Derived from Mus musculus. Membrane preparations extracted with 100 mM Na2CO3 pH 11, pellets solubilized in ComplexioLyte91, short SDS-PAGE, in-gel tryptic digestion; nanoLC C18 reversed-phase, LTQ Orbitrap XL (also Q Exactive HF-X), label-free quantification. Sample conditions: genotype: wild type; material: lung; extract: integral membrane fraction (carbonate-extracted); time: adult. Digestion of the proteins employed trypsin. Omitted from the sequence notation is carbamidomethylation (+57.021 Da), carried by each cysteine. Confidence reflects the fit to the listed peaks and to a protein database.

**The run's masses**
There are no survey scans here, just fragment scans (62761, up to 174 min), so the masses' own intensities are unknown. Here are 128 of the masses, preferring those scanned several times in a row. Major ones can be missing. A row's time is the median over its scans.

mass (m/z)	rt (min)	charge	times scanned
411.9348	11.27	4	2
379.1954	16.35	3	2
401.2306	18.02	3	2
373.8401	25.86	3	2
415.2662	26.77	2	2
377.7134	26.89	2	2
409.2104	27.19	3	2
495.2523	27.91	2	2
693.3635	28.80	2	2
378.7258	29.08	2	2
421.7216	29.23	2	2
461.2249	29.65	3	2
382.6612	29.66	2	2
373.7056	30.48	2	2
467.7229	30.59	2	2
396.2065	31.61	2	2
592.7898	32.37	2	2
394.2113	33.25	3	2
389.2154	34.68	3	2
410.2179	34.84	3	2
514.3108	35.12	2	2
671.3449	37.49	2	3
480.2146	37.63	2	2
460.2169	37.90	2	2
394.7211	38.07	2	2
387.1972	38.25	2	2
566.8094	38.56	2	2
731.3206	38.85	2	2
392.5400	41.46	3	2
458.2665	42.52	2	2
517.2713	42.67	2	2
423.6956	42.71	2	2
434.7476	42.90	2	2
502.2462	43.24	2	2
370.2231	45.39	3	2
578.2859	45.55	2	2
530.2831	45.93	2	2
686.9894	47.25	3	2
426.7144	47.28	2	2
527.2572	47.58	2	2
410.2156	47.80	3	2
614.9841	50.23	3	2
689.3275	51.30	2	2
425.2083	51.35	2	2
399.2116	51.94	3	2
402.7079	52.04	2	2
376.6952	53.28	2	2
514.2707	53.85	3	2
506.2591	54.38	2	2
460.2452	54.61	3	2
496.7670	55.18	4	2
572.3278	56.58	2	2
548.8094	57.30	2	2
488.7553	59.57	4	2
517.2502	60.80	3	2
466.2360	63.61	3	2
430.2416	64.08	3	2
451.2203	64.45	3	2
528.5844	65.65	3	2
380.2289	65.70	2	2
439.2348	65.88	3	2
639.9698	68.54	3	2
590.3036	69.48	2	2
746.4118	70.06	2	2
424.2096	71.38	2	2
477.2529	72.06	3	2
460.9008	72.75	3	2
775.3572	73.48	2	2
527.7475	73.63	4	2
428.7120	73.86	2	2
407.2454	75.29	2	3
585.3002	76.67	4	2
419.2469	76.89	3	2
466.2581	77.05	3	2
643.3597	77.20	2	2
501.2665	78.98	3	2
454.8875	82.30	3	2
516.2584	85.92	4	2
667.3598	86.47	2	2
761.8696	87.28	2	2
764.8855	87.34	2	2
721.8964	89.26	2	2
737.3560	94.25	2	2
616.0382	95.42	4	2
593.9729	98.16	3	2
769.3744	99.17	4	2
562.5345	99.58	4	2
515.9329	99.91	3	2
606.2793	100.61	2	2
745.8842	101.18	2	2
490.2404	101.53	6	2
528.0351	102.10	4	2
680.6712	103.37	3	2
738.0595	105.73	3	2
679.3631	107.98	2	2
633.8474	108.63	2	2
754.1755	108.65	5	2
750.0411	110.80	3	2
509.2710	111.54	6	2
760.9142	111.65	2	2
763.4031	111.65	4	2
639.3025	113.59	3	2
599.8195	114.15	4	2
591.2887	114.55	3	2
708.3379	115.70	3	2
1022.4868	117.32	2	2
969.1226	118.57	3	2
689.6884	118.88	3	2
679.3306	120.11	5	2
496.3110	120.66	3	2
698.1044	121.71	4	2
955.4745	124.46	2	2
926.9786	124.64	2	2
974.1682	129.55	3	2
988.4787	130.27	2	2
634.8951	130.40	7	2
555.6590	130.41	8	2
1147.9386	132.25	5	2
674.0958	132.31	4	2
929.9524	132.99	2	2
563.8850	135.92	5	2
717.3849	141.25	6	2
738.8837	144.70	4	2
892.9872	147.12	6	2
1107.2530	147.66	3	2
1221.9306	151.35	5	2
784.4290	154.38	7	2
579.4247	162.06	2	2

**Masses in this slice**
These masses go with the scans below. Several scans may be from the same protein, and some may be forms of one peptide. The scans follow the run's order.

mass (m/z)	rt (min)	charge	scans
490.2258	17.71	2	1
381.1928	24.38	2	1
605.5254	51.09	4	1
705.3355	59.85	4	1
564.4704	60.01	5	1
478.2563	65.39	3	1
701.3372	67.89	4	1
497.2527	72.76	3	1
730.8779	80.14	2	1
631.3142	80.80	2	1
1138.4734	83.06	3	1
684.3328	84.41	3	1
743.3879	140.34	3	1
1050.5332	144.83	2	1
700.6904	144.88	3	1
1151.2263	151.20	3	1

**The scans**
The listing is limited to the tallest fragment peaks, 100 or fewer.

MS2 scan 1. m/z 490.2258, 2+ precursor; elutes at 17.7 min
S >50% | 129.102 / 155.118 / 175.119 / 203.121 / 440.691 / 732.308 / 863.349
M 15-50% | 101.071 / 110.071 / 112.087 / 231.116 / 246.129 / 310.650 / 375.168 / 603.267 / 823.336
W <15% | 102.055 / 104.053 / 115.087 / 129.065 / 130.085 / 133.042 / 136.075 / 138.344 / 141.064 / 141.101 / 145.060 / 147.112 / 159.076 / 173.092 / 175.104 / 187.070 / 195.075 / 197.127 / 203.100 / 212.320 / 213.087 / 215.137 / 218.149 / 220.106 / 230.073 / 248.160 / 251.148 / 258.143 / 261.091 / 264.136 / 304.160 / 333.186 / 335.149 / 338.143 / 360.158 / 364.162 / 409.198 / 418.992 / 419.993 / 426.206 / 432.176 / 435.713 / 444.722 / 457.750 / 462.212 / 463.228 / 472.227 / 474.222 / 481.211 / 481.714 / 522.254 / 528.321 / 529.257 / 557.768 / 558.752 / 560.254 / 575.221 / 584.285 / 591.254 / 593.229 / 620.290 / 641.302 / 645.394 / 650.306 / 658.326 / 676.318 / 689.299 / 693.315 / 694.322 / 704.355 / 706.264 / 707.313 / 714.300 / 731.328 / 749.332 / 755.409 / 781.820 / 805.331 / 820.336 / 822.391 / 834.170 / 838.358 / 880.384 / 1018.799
Interpreted peaks:
175.119 y1
620.290 y4
310.650 y4(2+)
749.332 y5
375.168 y5(2+)
880.384 y6
440.691 y6(2+)
231.116 b2
360.158 b3
805.331 b6
474.222 y3-17
603.267 y4-17
731.328 y5-18
732.308 y5-17
863.349 y6-17
432.176 y6-17(2+)
203.121 a2
481.714 p-17(2+)
261.091 int. ME
575.221 int. EECR
102.055 imm E
104.053 imm M
112.087 imm R-17
133.042 imm C(cam)
Top candidate: VMEECRR
Posterior probability: 80%
Runners-up: nothing close

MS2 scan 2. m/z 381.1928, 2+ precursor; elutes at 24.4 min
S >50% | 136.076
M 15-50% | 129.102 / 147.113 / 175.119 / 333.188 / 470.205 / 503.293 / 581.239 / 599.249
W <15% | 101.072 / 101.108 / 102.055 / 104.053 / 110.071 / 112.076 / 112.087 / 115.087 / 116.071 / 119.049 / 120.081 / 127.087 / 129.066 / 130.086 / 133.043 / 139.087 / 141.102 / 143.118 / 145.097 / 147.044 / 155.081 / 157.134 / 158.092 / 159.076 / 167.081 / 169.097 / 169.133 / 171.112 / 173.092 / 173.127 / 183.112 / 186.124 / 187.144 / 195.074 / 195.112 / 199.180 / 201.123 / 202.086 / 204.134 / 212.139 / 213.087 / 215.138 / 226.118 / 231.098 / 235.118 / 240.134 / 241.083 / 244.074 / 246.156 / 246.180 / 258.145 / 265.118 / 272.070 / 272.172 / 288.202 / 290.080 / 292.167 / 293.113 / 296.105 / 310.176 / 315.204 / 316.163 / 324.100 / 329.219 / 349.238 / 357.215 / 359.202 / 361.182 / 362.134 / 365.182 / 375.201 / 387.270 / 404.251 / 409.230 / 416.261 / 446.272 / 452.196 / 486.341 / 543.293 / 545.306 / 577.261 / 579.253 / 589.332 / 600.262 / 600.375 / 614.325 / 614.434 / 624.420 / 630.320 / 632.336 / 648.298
Interpreted peaks:
175.119 y1
246.156 y2
333.188 y3
446.272 y4
503.293 y5
632.336 y6
158.092 y1-17
316.163 y3-17
614.325 y6-18
241.083 b2-18
102.055 a1
231.098 a2
240.134 int. GLS-18
258.145 int. GLS
112.087 imm R-17
Top candidate: EEGLSAR
Posterior probability: 99%
Runners-up: nothing close

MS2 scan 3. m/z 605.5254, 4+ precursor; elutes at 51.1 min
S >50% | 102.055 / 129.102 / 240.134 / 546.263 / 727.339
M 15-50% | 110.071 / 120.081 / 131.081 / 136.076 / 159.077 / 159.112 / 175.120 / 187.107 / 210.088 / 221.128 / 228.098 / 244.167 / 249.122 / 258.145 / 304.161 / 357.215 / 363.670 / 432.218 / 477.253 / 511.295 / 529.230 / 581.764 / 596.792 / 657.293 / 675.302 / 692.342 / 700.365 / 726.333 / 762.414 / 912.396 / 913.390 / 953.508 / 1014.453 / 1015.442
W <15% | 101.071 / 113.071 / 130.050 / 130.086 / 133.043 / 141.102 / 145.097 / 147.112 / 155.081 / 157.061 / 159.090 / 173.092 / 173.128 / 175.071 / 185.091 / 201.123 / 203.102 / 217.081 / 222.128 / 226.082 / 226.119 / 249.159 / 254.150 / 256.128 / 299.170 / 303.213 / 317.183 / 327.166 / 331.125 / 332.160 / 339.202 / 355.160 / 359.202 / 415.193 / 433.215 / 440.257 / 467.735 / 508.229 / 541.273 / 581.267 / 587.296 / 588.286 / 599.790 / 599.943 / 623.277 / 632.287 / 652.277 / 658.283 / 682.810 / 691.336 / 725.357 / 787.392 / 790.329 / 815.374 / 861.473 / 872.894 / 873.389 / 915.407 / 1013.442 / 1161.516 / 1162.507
Interpreted peaks:
175.120 y1
304.161 y2
432.218 y3
546.263 y4
675.302 y5
790.329 y6
258.145 b2
357.215 b3
815.374 b15(2+)
872.894 b16(2+)
415.193 y3-17
529.230 y4-17
657.293 y5-18
658.283 y5-17
240.134 b2-18
339.202 b3-18
440.257 b4-18
511.295 b5-18
102.055 a1
331.125 int. SEN
101.071 imm Q
110.071 imm H
120.081 imm F
873.389 b16(2+) isotope
Top candidate: EKVTASSENFHVGENDENQER
Posterior probability: 90%
Runners-up: nothing close

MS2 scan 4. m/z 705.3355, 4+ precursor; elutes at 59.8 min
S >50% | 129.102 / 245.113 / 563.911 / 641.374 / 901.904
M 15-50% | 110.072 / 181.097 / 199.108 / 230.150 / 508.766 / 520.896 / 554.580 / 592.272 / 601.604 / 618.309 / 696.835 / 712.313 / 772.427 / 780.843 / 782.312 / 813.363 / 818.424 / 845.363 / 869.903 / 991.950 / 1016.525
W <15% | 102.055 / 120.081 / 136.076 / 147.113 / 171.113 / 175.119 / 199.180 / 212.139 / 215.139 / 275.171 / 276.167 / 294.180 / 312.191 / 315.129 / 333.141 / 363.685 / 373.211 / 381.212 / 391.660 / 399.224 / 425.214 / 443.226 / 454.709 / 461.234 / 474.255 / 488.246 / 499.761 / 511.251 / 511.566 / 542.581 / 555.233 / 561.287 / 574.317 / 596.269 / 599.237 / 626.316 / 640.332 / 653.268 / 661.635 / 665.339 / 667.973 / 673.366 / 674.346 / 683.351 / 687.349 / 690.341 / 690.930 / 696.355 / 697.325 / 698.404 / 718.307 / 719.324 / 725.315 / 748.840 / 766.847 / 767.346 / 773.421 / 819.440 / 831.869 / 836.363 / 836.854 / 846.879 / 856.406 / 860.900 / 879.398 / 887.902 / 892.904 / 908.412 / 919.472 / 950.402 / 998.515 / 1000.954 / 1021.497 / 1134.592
Interpreted peaks:
245.113 y2
373.211 y3
474.255 y4
561.287 y5
618.309 y6
818.424 y8
919.472 y9
1016.525 y10
508.766 y10(2+)
653.268 b5
782.312 b6
391.660 b6(2+)
950.402 b8
712.313 b12(2+)
780.843 b13(2+)
520.896 b13(3+)
845.363 b14(2+)
563.911 b14(3+)
901.904 b15(2+)
601.604 b15(3+)
1000.954 b17(2+)
998.515 y10-18
499.761 y10-18(2+)
836.363 b14-18(2+)
836.854 b14-17(2+)
892.904 b15-18(2+)
991.950 b17-18(2+)
171.113 int. PT-28
181.097 int. PT-18
199.108 int. PT
212.139 int. TK-18
215.139 int. TI
230.150 int. TK
294.180 int. IPT-18
312.191 int. IPT
333.141 int. SGST
399.224 int. PTIS
102.055 imm E
110.072 imm H
136.076 imm Y
Top candidate: YRDM(ox)AEPAKETDHEIPTISGSTKPE
Posterior probability: 99%
Runners-up: nothing close

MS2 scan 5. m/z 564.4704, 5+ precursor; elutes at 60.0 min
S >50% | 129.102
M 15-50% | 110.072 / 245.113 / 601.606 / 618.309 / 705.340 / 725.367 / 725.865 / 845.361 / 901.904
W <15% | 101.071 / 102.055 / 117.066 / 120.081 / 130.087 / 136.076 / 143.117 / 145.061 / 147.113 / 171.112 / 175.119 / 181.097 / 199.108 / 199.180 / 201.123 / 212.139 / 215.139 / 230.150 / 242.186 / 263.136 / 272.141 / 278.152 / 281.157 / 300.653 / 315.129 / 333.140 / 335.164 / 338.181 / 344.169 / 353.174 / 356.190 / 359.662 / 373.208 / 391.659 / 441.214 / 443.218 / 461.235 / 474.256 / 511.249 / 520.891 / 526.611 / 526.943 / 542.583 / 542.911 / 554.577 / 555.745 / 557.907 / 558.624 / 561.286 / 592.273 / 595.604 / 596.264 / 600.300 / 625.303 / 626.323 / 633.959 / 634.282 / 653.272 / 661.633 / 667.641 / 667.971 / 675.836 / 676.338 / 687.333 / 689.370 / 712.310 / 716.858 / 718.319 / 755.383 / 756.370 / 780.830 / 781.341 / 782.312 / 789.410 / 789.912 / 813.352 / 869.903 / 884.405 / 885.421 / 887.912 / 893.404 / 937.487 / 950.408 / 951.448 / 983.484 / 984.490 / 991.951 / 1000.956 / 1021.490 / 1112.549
Same neutral mass as scan 4, at another charge and at about the same time. Shared peaks include scan 4's b15(2+), b15(3+), b17(2+), y2, y3, y4, y5 and y6.
Interpreted peaks:
245.113 y2
373.208 y3
474.256 y4
561.286 y5
618.309 y6
705.340 y7
353.174 y7(2+)
653.272 b5
782.312 b6
391.659 b6(2+)
950.408 b8
712.310 b12(2+)
780.830 b13(2+)
520.891 b13(3+)
845.361 b14(2+)
901.904 b15(2+)
601.606 b15(3+)
633.959 b16(3+)
1000.956 b17(2+)
667.641 b17(3+)
272.141 y5-18(2+)
600.300 y6-18
300.653 y6-18(2+)
687.333 y7-18
344.169 y7-18(2+)
718.319 b6-64
893.404 b15-17(2+)
991.951 b17-18(2+)
333.140 int. SGST
102.055 imm E
110.072 imm H
136.076 imm Y
667.971 b17(3+) isotope
Top candidate: YRDM(ox)AEPAKETDHEIPTISGSTKPE
Posterior probability: 99%
Runners-up: nothing close

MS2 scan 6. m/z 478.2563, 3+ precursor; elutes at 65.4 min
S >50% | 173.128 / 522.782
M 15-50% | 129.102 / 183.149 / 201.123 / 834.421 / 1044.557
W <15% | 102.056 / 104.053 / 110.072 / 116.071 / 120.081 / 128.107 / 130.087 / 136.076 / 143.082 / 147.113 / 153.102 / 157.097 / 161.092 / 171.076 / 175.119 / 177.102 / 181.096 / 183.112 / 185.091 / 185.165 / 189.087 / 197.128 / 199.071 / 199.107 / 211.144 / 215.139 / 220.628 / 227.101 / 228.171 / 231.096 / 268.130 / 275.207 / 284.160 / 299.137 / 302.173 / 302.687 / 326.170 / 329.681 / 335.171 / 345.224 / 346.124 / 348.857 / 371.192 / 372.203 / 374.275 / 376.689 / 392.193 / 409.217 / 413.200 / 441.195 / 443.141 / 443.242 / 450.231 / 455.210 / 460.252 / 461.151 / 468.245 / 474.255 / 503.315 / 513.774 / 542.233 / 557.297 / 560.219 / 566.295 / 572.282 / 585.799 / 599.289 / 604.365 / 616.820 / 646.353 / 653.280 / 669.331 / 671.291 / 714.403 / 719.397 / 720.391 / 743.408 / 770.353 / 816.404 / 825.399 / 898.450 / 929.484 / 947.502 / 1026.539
Interpreted peaks:
147.113 y1
275.207 y2
374.275 y3
503.315 y4
604.365 y5
302.687 y5(2+)
719.397 y6
834.421 y7
947.502 y8
474.255 y8(2+)
1044.557 y9
522.782 y9(2+)
566.295 y10(2+)
616.820 y11(2+)
201.123 b2
302.173 b3
129.102 y1-18
130.087 y1-17
816.404 y7-18
929.484 y8-18
1026.539 y9-18
513.774 y9-18(2+)
557.297 y10-18(2+)
183.112 b2-18
284.160 b3-18
371.192 b4-18
468.245 b5-18
173.128 a2
157.097 int. SP-28
161.092 int. TS-28
171.076 int. TS-18
183.149 int. PL-28
185.091 int. SP
189.087 int. TS
197.128 int. LT-18
211.144 int. PL
215.139 int. LT
228.171 int. VK
231.096 int. TE
326.170 int. PLD
346.124 int. DTE
413.200 int. SPLD
441.195 int. PLDD
461.151 int. DDTE
671.291 int. PLDDTE
102.056 imm E
Top candidate: SLTSPLDDTEVKK
Posterior probability: 99%
Runners-up: nothing close

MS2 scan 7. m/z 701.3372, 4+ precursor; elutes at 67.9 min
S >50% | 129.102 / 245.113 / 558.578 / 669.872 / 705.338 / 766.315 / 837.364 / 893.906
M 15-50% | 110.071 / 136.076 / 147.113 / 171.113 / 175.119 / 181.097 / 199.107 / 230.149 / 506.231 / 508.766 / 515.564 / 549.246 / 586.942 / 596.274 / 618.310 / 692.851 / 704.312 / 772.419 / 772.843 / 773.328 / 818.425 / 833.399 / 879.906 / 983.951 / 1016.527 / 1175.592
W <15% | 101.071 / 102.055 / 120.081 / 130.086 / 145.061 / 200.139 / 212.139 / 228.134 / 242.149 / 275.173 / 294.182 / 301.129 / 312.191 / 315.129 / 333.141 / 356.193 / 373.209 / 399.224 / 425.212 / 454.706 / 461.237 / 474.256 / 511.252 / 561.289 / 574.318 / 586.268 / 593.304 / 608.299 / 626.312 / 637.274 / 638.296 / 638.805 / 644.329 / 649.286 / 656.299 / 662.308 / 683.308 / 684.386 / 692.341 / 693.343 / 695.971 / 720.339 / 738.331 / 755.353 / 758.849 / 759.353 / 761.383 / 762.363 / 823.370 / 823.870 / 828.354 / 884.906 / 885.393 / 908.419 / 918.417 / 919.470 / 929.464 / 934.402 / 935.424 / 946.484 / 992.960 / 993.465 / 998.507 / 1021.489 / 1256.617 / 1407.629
Against scan 4, the neutral mass is about 15.99 Da lighter. Shared peaks include that scan's y3, y4, y5, y6, y8, y9, y10 and y10(2+). Shifted by that mass, divided by the ion's charge: scan 4's b5 to 637.274, b6 to 766.315, b8 to 934.402, b12(2+) to 704.312, b13(2+) to 772.843.
Interpreted peaks:
245.113 y2
373.209 y3
474.256 y4
561.289 y5
618.310 y6
705.338 y7
818.425 y8
919.470 y9
1016.527 y10
508.766 y10(2+)
637.274 b5
766.315 b6
934.402 b8
596.274 b10(2+)
1407.629 b12
704.312 b12(2+)
772.843 b13(2+)
515.564 b13(3+)
837.364 b14(2+)
558.578 b14(3+)
893.906 b15(2+)
992.960 b17(2+)
662.308 b17(3+)
998.507 y10-18
638.296 b11-17(2+)
828.354 b14-18(2+)
884.906 b15-18(2+)
885.393 b15-17(2+)
983.951 b17-18(2+)
145.061 int. SG
171.113 int. PT-28
181.097 int. PT-18
199.107 int. PT
200.139 int. AK
212.139 int. TK-18
230.149 int. TK
294.182 int. IPT-18
312.191 int. IPT
333.141 int. SGST
399.224 int. PTIS
102.055 imm E
110.071 imm H
136.076 imm Y
993.465 b17(2+) isotope
Top candidate: YRDMAEPAKETDHEIPTISGSTKPE
Posterior probability: 99%
Runners-up: nothing close

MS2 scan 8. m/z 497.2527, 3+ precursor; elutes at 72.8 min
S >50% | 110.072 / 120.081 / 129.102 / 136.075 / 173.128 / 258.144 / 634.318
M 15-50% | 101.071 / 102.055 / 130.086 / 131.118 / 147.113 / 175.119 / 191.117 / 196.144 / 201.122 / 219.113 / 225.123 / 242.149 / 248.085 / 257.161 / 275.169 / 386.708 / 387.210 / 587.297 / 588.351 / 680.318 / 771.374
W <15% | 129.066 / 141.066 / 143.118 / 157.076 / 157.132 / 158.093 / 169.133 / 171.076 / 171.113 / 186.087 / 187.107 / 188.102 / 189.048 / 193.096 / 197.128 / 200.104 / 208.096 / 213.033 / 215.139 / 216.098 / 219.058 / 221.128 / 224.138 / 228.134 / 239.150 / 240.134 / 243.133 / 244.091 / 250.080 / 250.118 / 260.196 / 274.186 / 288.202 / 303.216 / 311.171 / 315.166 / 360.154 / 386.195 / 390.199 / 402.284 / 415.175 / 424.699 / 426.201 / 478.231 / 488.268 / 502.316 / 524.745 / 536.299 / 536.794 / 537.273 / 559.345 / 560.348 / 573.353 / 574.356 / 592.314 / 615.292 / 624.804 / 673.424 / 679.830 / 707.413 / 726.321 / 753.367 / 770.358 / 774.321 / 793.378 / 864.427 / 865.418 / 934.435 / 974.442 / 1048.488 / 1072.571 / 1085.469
Interpreted peaks:
147.113 y1
275.169 y2
390.199 y3
537.273 y4
634.318 y5
771.374 y6
386.195 y6(2+)
934.435 y7
1048.488 y8
524.745 y8(2+)
624.804 y10(2+)
242.149 b2
129.102 y1-18
130.086 y1-17
257.161 y2-18
258.144 y2-17
753.367 y6-18
679.830 y11-18(2+)
680.318 y11-17(2+)
224.138 b2-18
225.123 b2-17
311.171 b3-18
315.166 int. SIN
360.154 int. PFD
415.175 int. NYH
478.231 int. SINY
101.071 imm Q
110.072 imm H
120.081 imm F
136.075 imm Y
Top candidate: IQSINYHPFDQK
Posterior probability: 99%
Runners-up: nothing close

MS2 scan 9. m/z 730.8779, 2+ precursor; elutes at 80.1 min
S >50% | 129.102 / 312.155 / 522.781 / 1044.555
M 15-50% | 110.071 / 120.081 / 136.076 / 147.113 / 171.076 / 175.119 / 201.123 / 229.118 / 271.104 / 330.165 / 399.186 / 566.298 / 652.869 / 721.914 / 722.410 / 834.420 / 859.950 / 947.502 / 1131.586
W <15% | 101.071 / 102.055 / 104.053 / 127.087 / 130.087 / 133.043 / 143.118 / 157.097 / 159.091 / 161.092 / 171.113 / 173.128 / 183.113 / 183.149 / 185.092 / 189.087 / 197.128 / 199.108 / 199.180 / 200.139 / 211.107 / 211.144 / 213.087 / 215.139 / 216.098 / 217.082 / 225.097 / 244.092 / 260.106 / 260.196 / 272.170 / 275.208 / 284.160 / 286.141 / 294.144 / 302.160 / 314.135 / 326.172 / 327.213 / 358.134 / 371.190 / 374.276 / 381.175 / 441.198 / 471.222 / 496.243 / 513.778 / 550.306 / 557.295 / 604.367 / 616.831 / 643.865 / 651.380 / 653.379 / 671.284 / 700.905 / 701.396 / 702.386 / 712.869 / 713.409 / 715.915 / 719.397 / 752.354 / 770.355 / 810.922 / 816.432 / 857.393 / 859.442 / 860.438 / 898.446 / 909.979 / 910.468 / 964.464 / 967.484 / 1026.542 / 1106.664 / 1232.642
Relative to scan 6, the neutral mass is about 27.99 Da heavier. The peaks in common include that scan's y3, y5, y6, y7, y8, y9, y9(2+) and y10(2+). Shifted by that mass: that scan's b2 to 229.118, b3 to 330.165.
Interpreted peaks:
147.113 y1
275.208 y2
374.276 y3
604.367 y5
719.397 y6
834.420 y7
947.502 y8
1044.555 y9
522.781 y9(2+)
1131.586 y10
566.298 y10(2+)
1232.642 y11
229.118 b2
330.165 b3
857.393 b8
129.102 y1-18
130.087 y1-17
1026.542 y9-18
513.778 y9-18(2+)
557.295 y10-18(2+)
211.107 b2-18
312.155 b3-18
399.186 b4-18
496.243 b5-18
201.123 a2
157.097 int. SP-28
161.092 int. TS-28
171.076 int. TS-18
183.149 int. PL-28
185.092 int. SP
189.087 int. TS
197.128 int. LT-18
211.144 int. PL
215.139 int. LT
217.082 int. DT
286.141 int. TSP
326.172 int. PLD
441.198 int. PLDD
671.284 int. PLDDTE
102.055 imm E
Top candidate: (fo)-SLTSPLDDTEVKK
Posterior probability: 90%
Runners-up: nothing close

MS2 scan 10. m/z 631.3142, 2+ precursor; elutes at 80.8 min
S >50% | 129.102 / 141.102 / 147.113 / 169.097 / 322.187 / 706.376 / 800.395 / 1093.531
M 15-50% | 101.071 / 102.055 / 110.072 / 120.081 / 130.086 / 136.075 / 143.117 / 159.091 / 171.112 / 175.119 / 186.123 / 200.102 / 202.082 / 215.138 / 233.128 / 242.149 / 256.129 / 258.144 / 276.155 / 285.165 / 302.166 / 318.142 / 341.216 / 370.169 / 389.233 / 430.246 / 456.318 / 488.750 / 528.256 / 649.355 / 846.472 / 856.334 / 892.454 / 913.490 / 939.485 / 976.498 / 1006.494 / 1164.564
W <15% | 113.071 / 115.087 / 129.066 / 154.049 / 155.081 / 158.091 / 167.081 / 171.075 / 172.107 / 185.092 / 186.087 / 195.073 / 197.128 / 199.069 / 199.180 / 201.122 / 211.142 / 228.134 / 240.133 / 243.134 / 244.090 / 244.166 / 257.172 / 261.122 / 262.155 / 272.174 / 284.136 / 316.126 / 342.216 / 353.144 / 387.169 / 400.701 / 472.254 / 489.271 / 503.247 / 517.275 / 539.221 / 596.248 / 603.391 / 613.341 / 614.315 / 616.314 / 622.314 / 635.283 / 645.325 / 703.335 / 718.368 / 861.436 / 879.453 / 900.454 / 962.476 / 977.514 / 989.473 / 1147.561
Interpreted peaks:
147.113 y1
276.155 y2
649.355 y5
706.376 y6
892.454 y7
1006.494 y8
1093.531 y9
1164.564 y10
169.097 b2
256.129 b3
370.169 b4
129.102 y1-18
130.086 y1-17
258.144 y2-18
989.473 y8-17
353.144 b4-17
539.221 b5-17
596.248 b6-17
141.102 a2
228.134 a3
318.142 int. GPY
503.247 int. PYLE
102.055 imm E
136.075 imm Y
159.091 imm W
Top candidate: PASNWGPYLEK
Posterior probability: 99%
Runners-up: nothing close

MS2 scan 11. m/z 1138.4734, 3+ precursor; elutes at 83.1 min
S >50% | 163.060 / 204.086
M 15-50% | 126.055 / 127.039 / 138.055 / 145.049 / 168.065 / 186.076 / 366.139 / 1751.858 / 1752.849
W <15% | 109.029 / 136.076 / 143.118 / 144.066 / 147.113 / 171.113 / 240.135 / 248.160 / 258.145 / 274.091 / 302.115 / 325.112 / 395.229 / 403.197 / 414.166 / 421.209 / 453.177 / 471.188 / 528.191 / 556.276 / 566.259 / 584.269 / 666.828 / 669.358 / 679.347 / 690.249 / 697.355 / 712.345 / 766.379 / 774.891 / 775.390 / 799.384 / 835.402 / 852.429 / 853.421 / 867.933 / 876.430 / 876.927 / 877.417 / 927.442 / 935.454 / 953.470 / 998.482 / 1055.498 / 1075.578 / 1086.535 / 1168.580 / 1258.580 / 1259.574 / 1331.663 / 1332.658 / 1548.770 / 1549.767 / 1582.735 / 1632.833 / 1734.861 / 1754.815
Interpreted peaks:
147.113 y1
248.160 y2
395.229 y3
852.429 y8
171.113 b2
258.145 b3
421.209 b4
584.269 b5
697.355 b6
953.470 b9
835.402 y8-17
556.276 y10-17(2+)
240.135 b3-18
403.197 b4-18
566.259 b5-18
679.347 b6-18
935.454 b9-18
143.118 a2
669.358 a6
138.055 ox HexNAc fragment
144.066 ox HexNAc fragment
168.065 ox HexNAc-2H2O
186.076 ox HexNAc-H2O
204.086 ox HexNAc
366.139 ox HexHexNAc
528.191 ox Hex2HexNAc
774.891 Y0(2+)
876.430 Y1(2+)
1548.770 Y0
1751.858 Y1
414.166 int. SYY
136.076 imm Y
775.390 Y0(2+) isotope
876.927 Y1(2+) isotope
1549.767 Y0 isotope
1752.849 Y1 isotope
Top candidate: GISYYIGAQSN(HexNAc2Hex9)FTK
Posterior probability: 90%
Runners-up: nothing close

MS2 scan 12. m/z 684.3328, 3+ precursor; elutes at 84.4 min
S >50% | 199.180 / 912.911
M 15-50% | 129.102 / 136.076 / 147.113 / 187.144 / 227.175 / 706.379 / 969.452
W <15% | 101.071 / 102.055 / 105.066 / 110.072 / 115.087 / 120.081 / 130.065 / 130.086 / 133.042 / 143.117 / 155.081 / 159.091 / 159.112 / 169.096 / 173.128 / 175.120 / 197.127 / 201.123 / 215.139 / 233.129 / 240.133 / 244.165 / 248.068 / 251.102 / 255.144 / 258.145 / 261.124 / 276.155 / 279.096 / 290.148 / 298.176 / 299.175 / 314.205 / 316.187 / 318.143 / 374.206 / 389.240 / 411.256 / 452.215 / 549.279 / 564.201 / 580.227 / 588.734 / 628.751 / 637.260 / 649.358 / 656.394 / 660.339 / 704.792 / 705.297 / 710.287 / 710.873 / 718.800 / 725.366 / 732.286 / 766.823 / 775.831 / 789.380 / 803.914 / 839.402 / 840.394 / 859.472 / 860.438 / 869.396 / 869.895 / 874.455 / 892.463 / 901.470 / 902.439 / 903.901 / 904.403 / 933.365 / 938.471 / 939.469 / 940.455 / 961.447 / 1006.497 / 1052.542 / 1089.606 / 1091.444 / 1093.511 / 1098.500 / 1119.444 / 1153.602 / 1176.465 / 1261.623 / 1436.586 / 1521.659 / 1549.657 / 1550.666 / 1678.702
Against scan 10, this peptide measures about 789.36 Da heavier. Shared peaks include that scan's y1, y2, y5, y6, y7 and y8.
Interpreted peaks:
147.113 y1
276.155 y2
389.240 y3
649.358 y5
706.379 y6
892.463 y7
1006.497 y8
1261.623 y11
789.380 y13(2+)
869.396 y14(2+)
912.911 y15(2+)
969.452 y16(2+)
227.175 b2
314.205 b3
129.102 y1-18
130.086 y1-17
258.145 y2-18
903.901 y15-18(2+)
904.403 y15-17(2+)
940.455 b8-18
199.180 a2
155.081 int. GP
169.096 int. PA
173.128 int. IS-28
201.123 int. IS
233.129 int. PY-28
248.068 int. SC
261.124 int. PY
318.143 int. GPY
374.206 int. PYL
564.201 int. SCCR
102.055 imm E
133.042 imm C(cam)
136.076 imm Y
159.091 imm W
869.895 y14(2+) isotope
Top candidate: IISCCRPASNWGPYLEK
Posterior probability: 99%
Runners-up: nothing close

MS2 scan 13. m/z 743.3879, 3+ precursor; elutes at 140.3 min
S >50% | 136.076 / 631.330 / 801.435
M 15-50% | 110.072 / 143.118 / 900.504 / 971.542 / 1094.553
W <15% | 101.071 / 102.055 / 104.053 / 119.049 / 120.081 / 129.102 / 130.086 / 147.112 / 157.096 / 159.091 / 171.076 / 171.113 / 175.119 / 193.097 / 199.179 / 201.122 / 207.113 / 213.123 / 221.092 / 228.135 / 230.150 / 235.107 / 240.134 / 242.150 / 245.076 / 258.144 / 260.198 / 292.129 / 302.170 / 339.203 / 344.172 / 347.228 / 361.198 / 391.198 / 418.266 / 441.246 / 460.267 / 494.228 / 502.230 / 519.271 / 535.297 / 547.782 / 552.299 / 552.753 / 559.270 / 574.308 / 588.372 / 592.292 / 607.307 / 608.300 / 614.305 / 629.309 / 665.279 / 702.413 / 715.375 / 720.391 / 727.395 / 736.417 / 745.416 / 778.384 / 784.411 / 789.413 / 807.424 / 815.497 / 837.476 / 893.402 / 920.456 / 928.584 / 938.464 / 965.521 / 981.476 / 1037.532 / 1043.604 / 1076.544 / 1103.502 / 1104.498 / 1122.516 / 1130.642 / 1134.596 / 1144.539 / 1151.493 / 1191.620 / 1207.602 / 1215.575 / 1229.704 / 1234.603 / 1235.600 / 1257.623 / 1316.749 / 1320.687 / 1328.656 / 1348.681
Interpreted peaks:
175.119 y1
361.198 y2
460.267 y3
574.308 y4
631.330 y5
801.435 y7
900.504 y8
971.542 y9
1134.596 y10
1191.620 y11
494.228 b4
607.307 b5
720.391 b6
807.424 b7
938.464 b8
1037.532 b9
519.271 b9(2+)
1094.553 b10
547.782 b10(2+)
1257.623 b11
629.309 b11(2+)
1328.656 b12
344.172 y2-17
614.305 y5-17
784.411 y7-17
789.413 b7-18
920.456 b8-18
1076.544 b10-18
129.102 int. VG-28
143.118 int. AV-28
157.096 int. VG
171.113 int. AV
193.097 int. GY-28
201.122 int. LS
207.113 int. YA-28
221.092 int. GY
228.135 int. AVG
235.107 int. YA
292.129 int. GYA
391.198 int. VGYA
104.053 imm M
136.076 imm Y
159.091 imm W
Top candidate: KSDYLLSMVGYAVGLGNVWR
Posterior probability: 99%
Runners-up: nothing close

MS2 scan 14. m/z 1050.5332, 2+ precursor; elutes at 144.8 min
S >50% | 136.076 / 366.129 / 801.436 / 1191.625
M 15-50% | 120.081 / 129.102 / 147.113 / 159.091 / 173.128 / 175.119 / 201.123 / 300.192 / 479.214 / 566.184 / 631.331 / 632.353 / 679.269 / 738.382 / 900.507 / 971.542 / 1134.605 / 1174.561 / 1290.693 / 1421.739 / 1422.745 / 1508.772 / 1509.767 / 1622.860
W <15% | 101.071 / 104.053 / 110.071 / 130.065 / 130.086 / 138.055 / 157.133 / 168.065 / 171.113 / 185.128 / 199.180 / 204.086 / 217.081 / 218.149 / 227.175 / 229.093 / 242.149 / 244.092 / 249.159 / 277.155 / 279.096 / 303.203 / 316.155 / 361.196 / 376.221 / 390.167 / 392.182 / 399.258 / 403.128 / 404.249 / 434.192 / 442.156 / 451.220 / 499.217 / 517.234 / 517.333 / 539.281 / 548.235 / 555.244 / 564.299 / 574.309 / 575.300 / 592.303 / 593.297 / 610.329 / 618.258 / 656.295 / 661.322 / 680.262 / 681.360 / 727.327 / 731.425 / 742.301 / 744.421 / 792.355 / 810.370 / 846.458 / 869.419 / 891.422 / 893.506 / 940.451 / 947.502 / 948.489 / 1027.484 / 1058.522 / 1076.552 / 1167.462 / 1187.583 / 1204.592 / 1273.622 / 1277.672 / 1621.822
Relative to scan 13, the neutral mass is about 128.09 Da lighter. Shared peaks include scan 13's y2, y4, y5, y7, y8, y9, y10 and y11. Moved by the same mass: scan 13's b4 to 366.129 (b3 here), b5 to 479.214 (b4 here), b6 to 592.303 (b5 here), b8 to 810.370 (b7 here).
Interpreted peaks:
175.119 y1
361.196 y2
574.309 y4
631.331 y5
744.421 y6
801.436 y7
900.507 y8
971.542 y9
1134.605 y10
1191.625 y11
1290.693 y12
1421.739 y13
1508.772 y14
366.129 b3
479.214 b4
592.303 b5
810.370 b7
661.322 b6-18
792.355 b7-18
891.422 b8-18
451.220 a4
564.299 a5
171.113 int. AV
173.128 int. LS-28
199.180 int. LL-28
201.123 int. LS
227.175 int. LL
249.159 int. YL-28
277.155 int. YL
279.096 int. DY
392.182 int. DYL
104.053 imm M
136.076 imm Y
159.091 imm W
1422.745 y13 isotope
1509.767 y14 isotope
Top candidate: SDYLLSMVGYAVGLGNVWR
Posterior probability: 99%
Runners-up: nothing close
Likely co-fragmented peptide: NNPEYSSFFGVMGASSAMVFSAMGAAYGTAK, charge 3, m/z 1050.80; its peaks: y1 147.113, y2 218.149, b2 229.093, y4 376.221, y5 539.281, y7 681.360, y8 738.382, y9 869.419, y10 940.451, y11 1027.484, y12 1174.561, y13 1273.622

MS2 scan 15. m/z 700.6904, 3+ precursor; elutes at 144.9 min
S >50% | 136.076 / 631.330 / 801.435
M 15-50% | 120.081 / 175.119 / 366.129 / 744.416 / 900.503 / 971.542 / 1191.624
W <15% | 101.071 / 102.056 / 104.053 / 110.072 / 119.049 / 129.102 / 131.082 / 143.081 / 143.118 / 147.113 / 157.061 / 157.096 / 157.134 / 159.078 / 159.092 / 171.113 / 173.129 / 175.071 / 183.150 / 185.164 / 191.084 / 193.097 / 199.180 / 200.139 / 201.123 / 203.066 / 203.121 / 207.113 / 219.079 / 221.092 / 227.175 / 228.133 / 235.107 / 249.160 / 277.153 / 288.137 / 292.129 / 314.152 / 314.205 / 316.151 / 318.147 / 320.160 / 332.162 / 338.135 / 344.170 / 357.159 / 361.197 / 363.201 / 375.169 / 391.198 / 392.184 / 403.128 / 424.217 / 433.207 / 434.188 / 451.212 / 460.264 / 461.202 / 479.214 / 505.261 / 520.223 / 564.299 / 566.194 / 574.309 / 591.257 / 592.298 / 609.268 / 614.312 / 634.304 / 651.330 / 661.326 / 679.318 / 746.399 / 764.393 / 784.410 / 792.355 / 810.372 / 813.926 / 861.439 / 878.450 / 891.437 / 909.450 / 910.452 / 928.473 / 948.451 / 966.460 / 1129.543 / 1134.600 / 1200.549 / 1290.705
Same neutral mass as scan 14, in a different charge state and at about the same time. Shared peaks include scan 14's y5, y6, y7, y8, y9, y10, y11 and y12.
Interpreted peaks:
175.119 y1
361.197 y2
460.264 y3
574.309 y4
631.330 y5
744.416 y6
801.435 y7
900.503 y8
971.542 y9
1134.600 y10
1191.624 y11
1290.705 y12
203.066 b2
366.129 b3
479.214 b4
592.298 b5
810.372 b7
966.460 b9
1200.549 b11
344.170 y2-17
784.410 y7-17
461.202 b4-18
661.326 b6-18
792.355 b7-18
948.451 b9-18
175.071 a2
338.135 a3
564.299 a5
129.102 int. VG-28
143.118 int. AV-28
157.096 int. VG
171.113 int. AV
173.129 int. LS-28
191.084 int. SM-28
193.097 int. GY-28
199.180 int. LL-28
201.123 int. LS
207.113 int. YA-28
219.079 int. SM
221.092 int. GY
227.175 int. LL
228.133 int. AVG
235.107 int. YA
249.160 int. YL-28
277.153 int. YL
288.137 int. MVG
292.129 int. GYA
314.152 int. LSM-18
314.205 int. LLS
318.147 int. SMV
320.160 int. VGY
332.162 int. LSM
375.169 int. SMVG
391.198 int. VGYA
392.184 int. DYL
505.261 int. DYLL
104.053 imm M
136.076 imm Y
159.092 imm W
Top candidate: SDYLLSMVGYAVGLGNVWR
Posterior probability: 99%
Runners-up: nothing close

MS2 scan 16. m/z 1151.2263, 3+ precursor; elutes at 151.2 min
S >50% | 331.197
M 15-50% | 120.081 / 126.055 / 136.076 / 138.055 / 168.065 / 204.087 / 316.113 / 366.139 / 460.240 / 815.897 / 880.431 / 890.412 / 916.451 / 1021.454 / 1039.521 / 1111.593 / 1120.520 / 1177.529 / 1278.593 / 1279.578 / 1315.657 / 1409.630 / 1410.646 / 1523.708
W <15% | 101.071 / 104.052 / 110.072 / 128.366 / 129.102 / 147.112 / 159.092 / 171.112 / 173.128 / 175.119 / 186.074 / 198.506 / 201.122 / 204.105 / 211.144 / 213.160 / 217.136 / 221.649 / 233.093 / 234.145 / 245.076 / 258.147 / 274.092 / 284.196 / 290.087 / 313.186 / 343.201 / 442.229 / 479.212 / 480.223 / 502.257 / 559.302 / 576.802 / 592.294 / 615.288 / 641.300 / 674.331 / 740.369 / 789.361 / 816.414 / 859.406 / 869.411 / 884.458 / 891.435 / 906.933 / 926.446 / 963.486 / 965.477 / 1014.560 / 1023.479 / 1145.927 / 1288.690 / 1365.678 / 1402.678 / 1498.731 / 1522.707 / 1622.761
Interpreted peaks:
147.112 y1
234.145 y2
331.197 y3
460.240 y4
559.302 y5
674.331 y6
789.361 y7
890.412 y8
1021.454 y9
1120.520 y10
1177.529 y11
1278.593 y12
1409.630 y13
1522.707 y14
641.300 b5
740.369 b6
869.411 b7
926.446 b8
1039.521 b9
576.802 b10(2+)
1315.657 b11
1402.678 b12
815.897 b14(2+)
880.431 b15(2+)
965.477 b17(2+)
129.102 y1-18
313.186 y3-18
442.229 y4-18
1498.731 b13-17
906.933 b16-18(2+)
171.112 int. GL
173.128 int. SL-28
201.122 int. SL
213.160 int. VI
233.093 int. MT
245.076 int. DE
284.196 int. GLL
316.113 int. DEA
479.212 int. YSLD
104.052 imm M
110.072 imm H
120.081 imm F
136.076 imm Y
1523.708 y14 isotope
Top candidate: LENHFVEGLLYSLDEAVIMTGVMTDDVEPSK
Posterior probability: 99%
Runners-up: nothing close

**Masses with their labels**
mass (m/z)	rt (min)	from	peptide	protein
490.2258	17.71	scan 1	VMEECRR (uncertain)	Vapb, if the peptide is right
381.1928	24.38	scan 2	EEGLSAR	Vapb
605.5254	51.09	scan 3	EKVTASSENFHVGENDENQER	Slc6a14
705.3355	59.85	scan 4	YRDM(ox)AEPAKETDHEIPTISGSTKPE	Slc6a14
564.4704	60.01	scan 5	YRDM(ox)AEPAKETDHEIPTISGSTKPE	Slc6a14
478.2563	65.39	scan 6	SLTSPLDDTEVKK	Vapb
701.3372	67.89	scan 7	YRDMAEPAKETDHEIPTISGSTKPE	Slc6a14
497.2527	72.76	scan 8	IQSINYHPFDQK	Olfm4
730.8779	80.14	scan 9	(fo)-SLTSPLDDTEVKK	Vapb
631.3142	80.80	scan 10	PASNWGPYLEK	Slc6a14
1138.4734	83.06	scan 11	GISYYIGAQSN(HexNAc2Hex9)FTK	Slc6a14
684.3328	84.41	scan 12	IISCCRPASNWGPYLEK	Slc6a14
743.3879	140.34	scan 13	KSDYLLSMVGYAVGLGNVWR	Slc6a14
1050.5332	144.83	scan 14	SDYLLSMVGYAVGLGNVWR	Slc6a14
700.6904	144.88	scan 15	SDYLLSMVGYAVGLGNVWR	Slc6a14
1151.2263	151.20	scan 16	LENHFVEGLLYSLDEAVIMTGVMTDDVEPSK	Dhcr24

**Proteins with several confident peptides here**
- Scans 2, 6 and 9: 2 peptides of Vesicle-associated membrane protein-associated protein B (Vapb, Q9QY76). These scans cover residues 156-168 and 217-223 of its 243 residues. Scan 1 may belong here too.
- Scans 3, 4, 5, 7, 10, 11, 12, 13, 14 and 15: 7 peptides of Sodium- and chloride-dependent neutral and basic amino acid transporter B(0+) (Slc6a14, Q9JMA9). These scans cover residues 16-36, 42-61, 288-301, 592-608 and 614-638 of its 638 residues.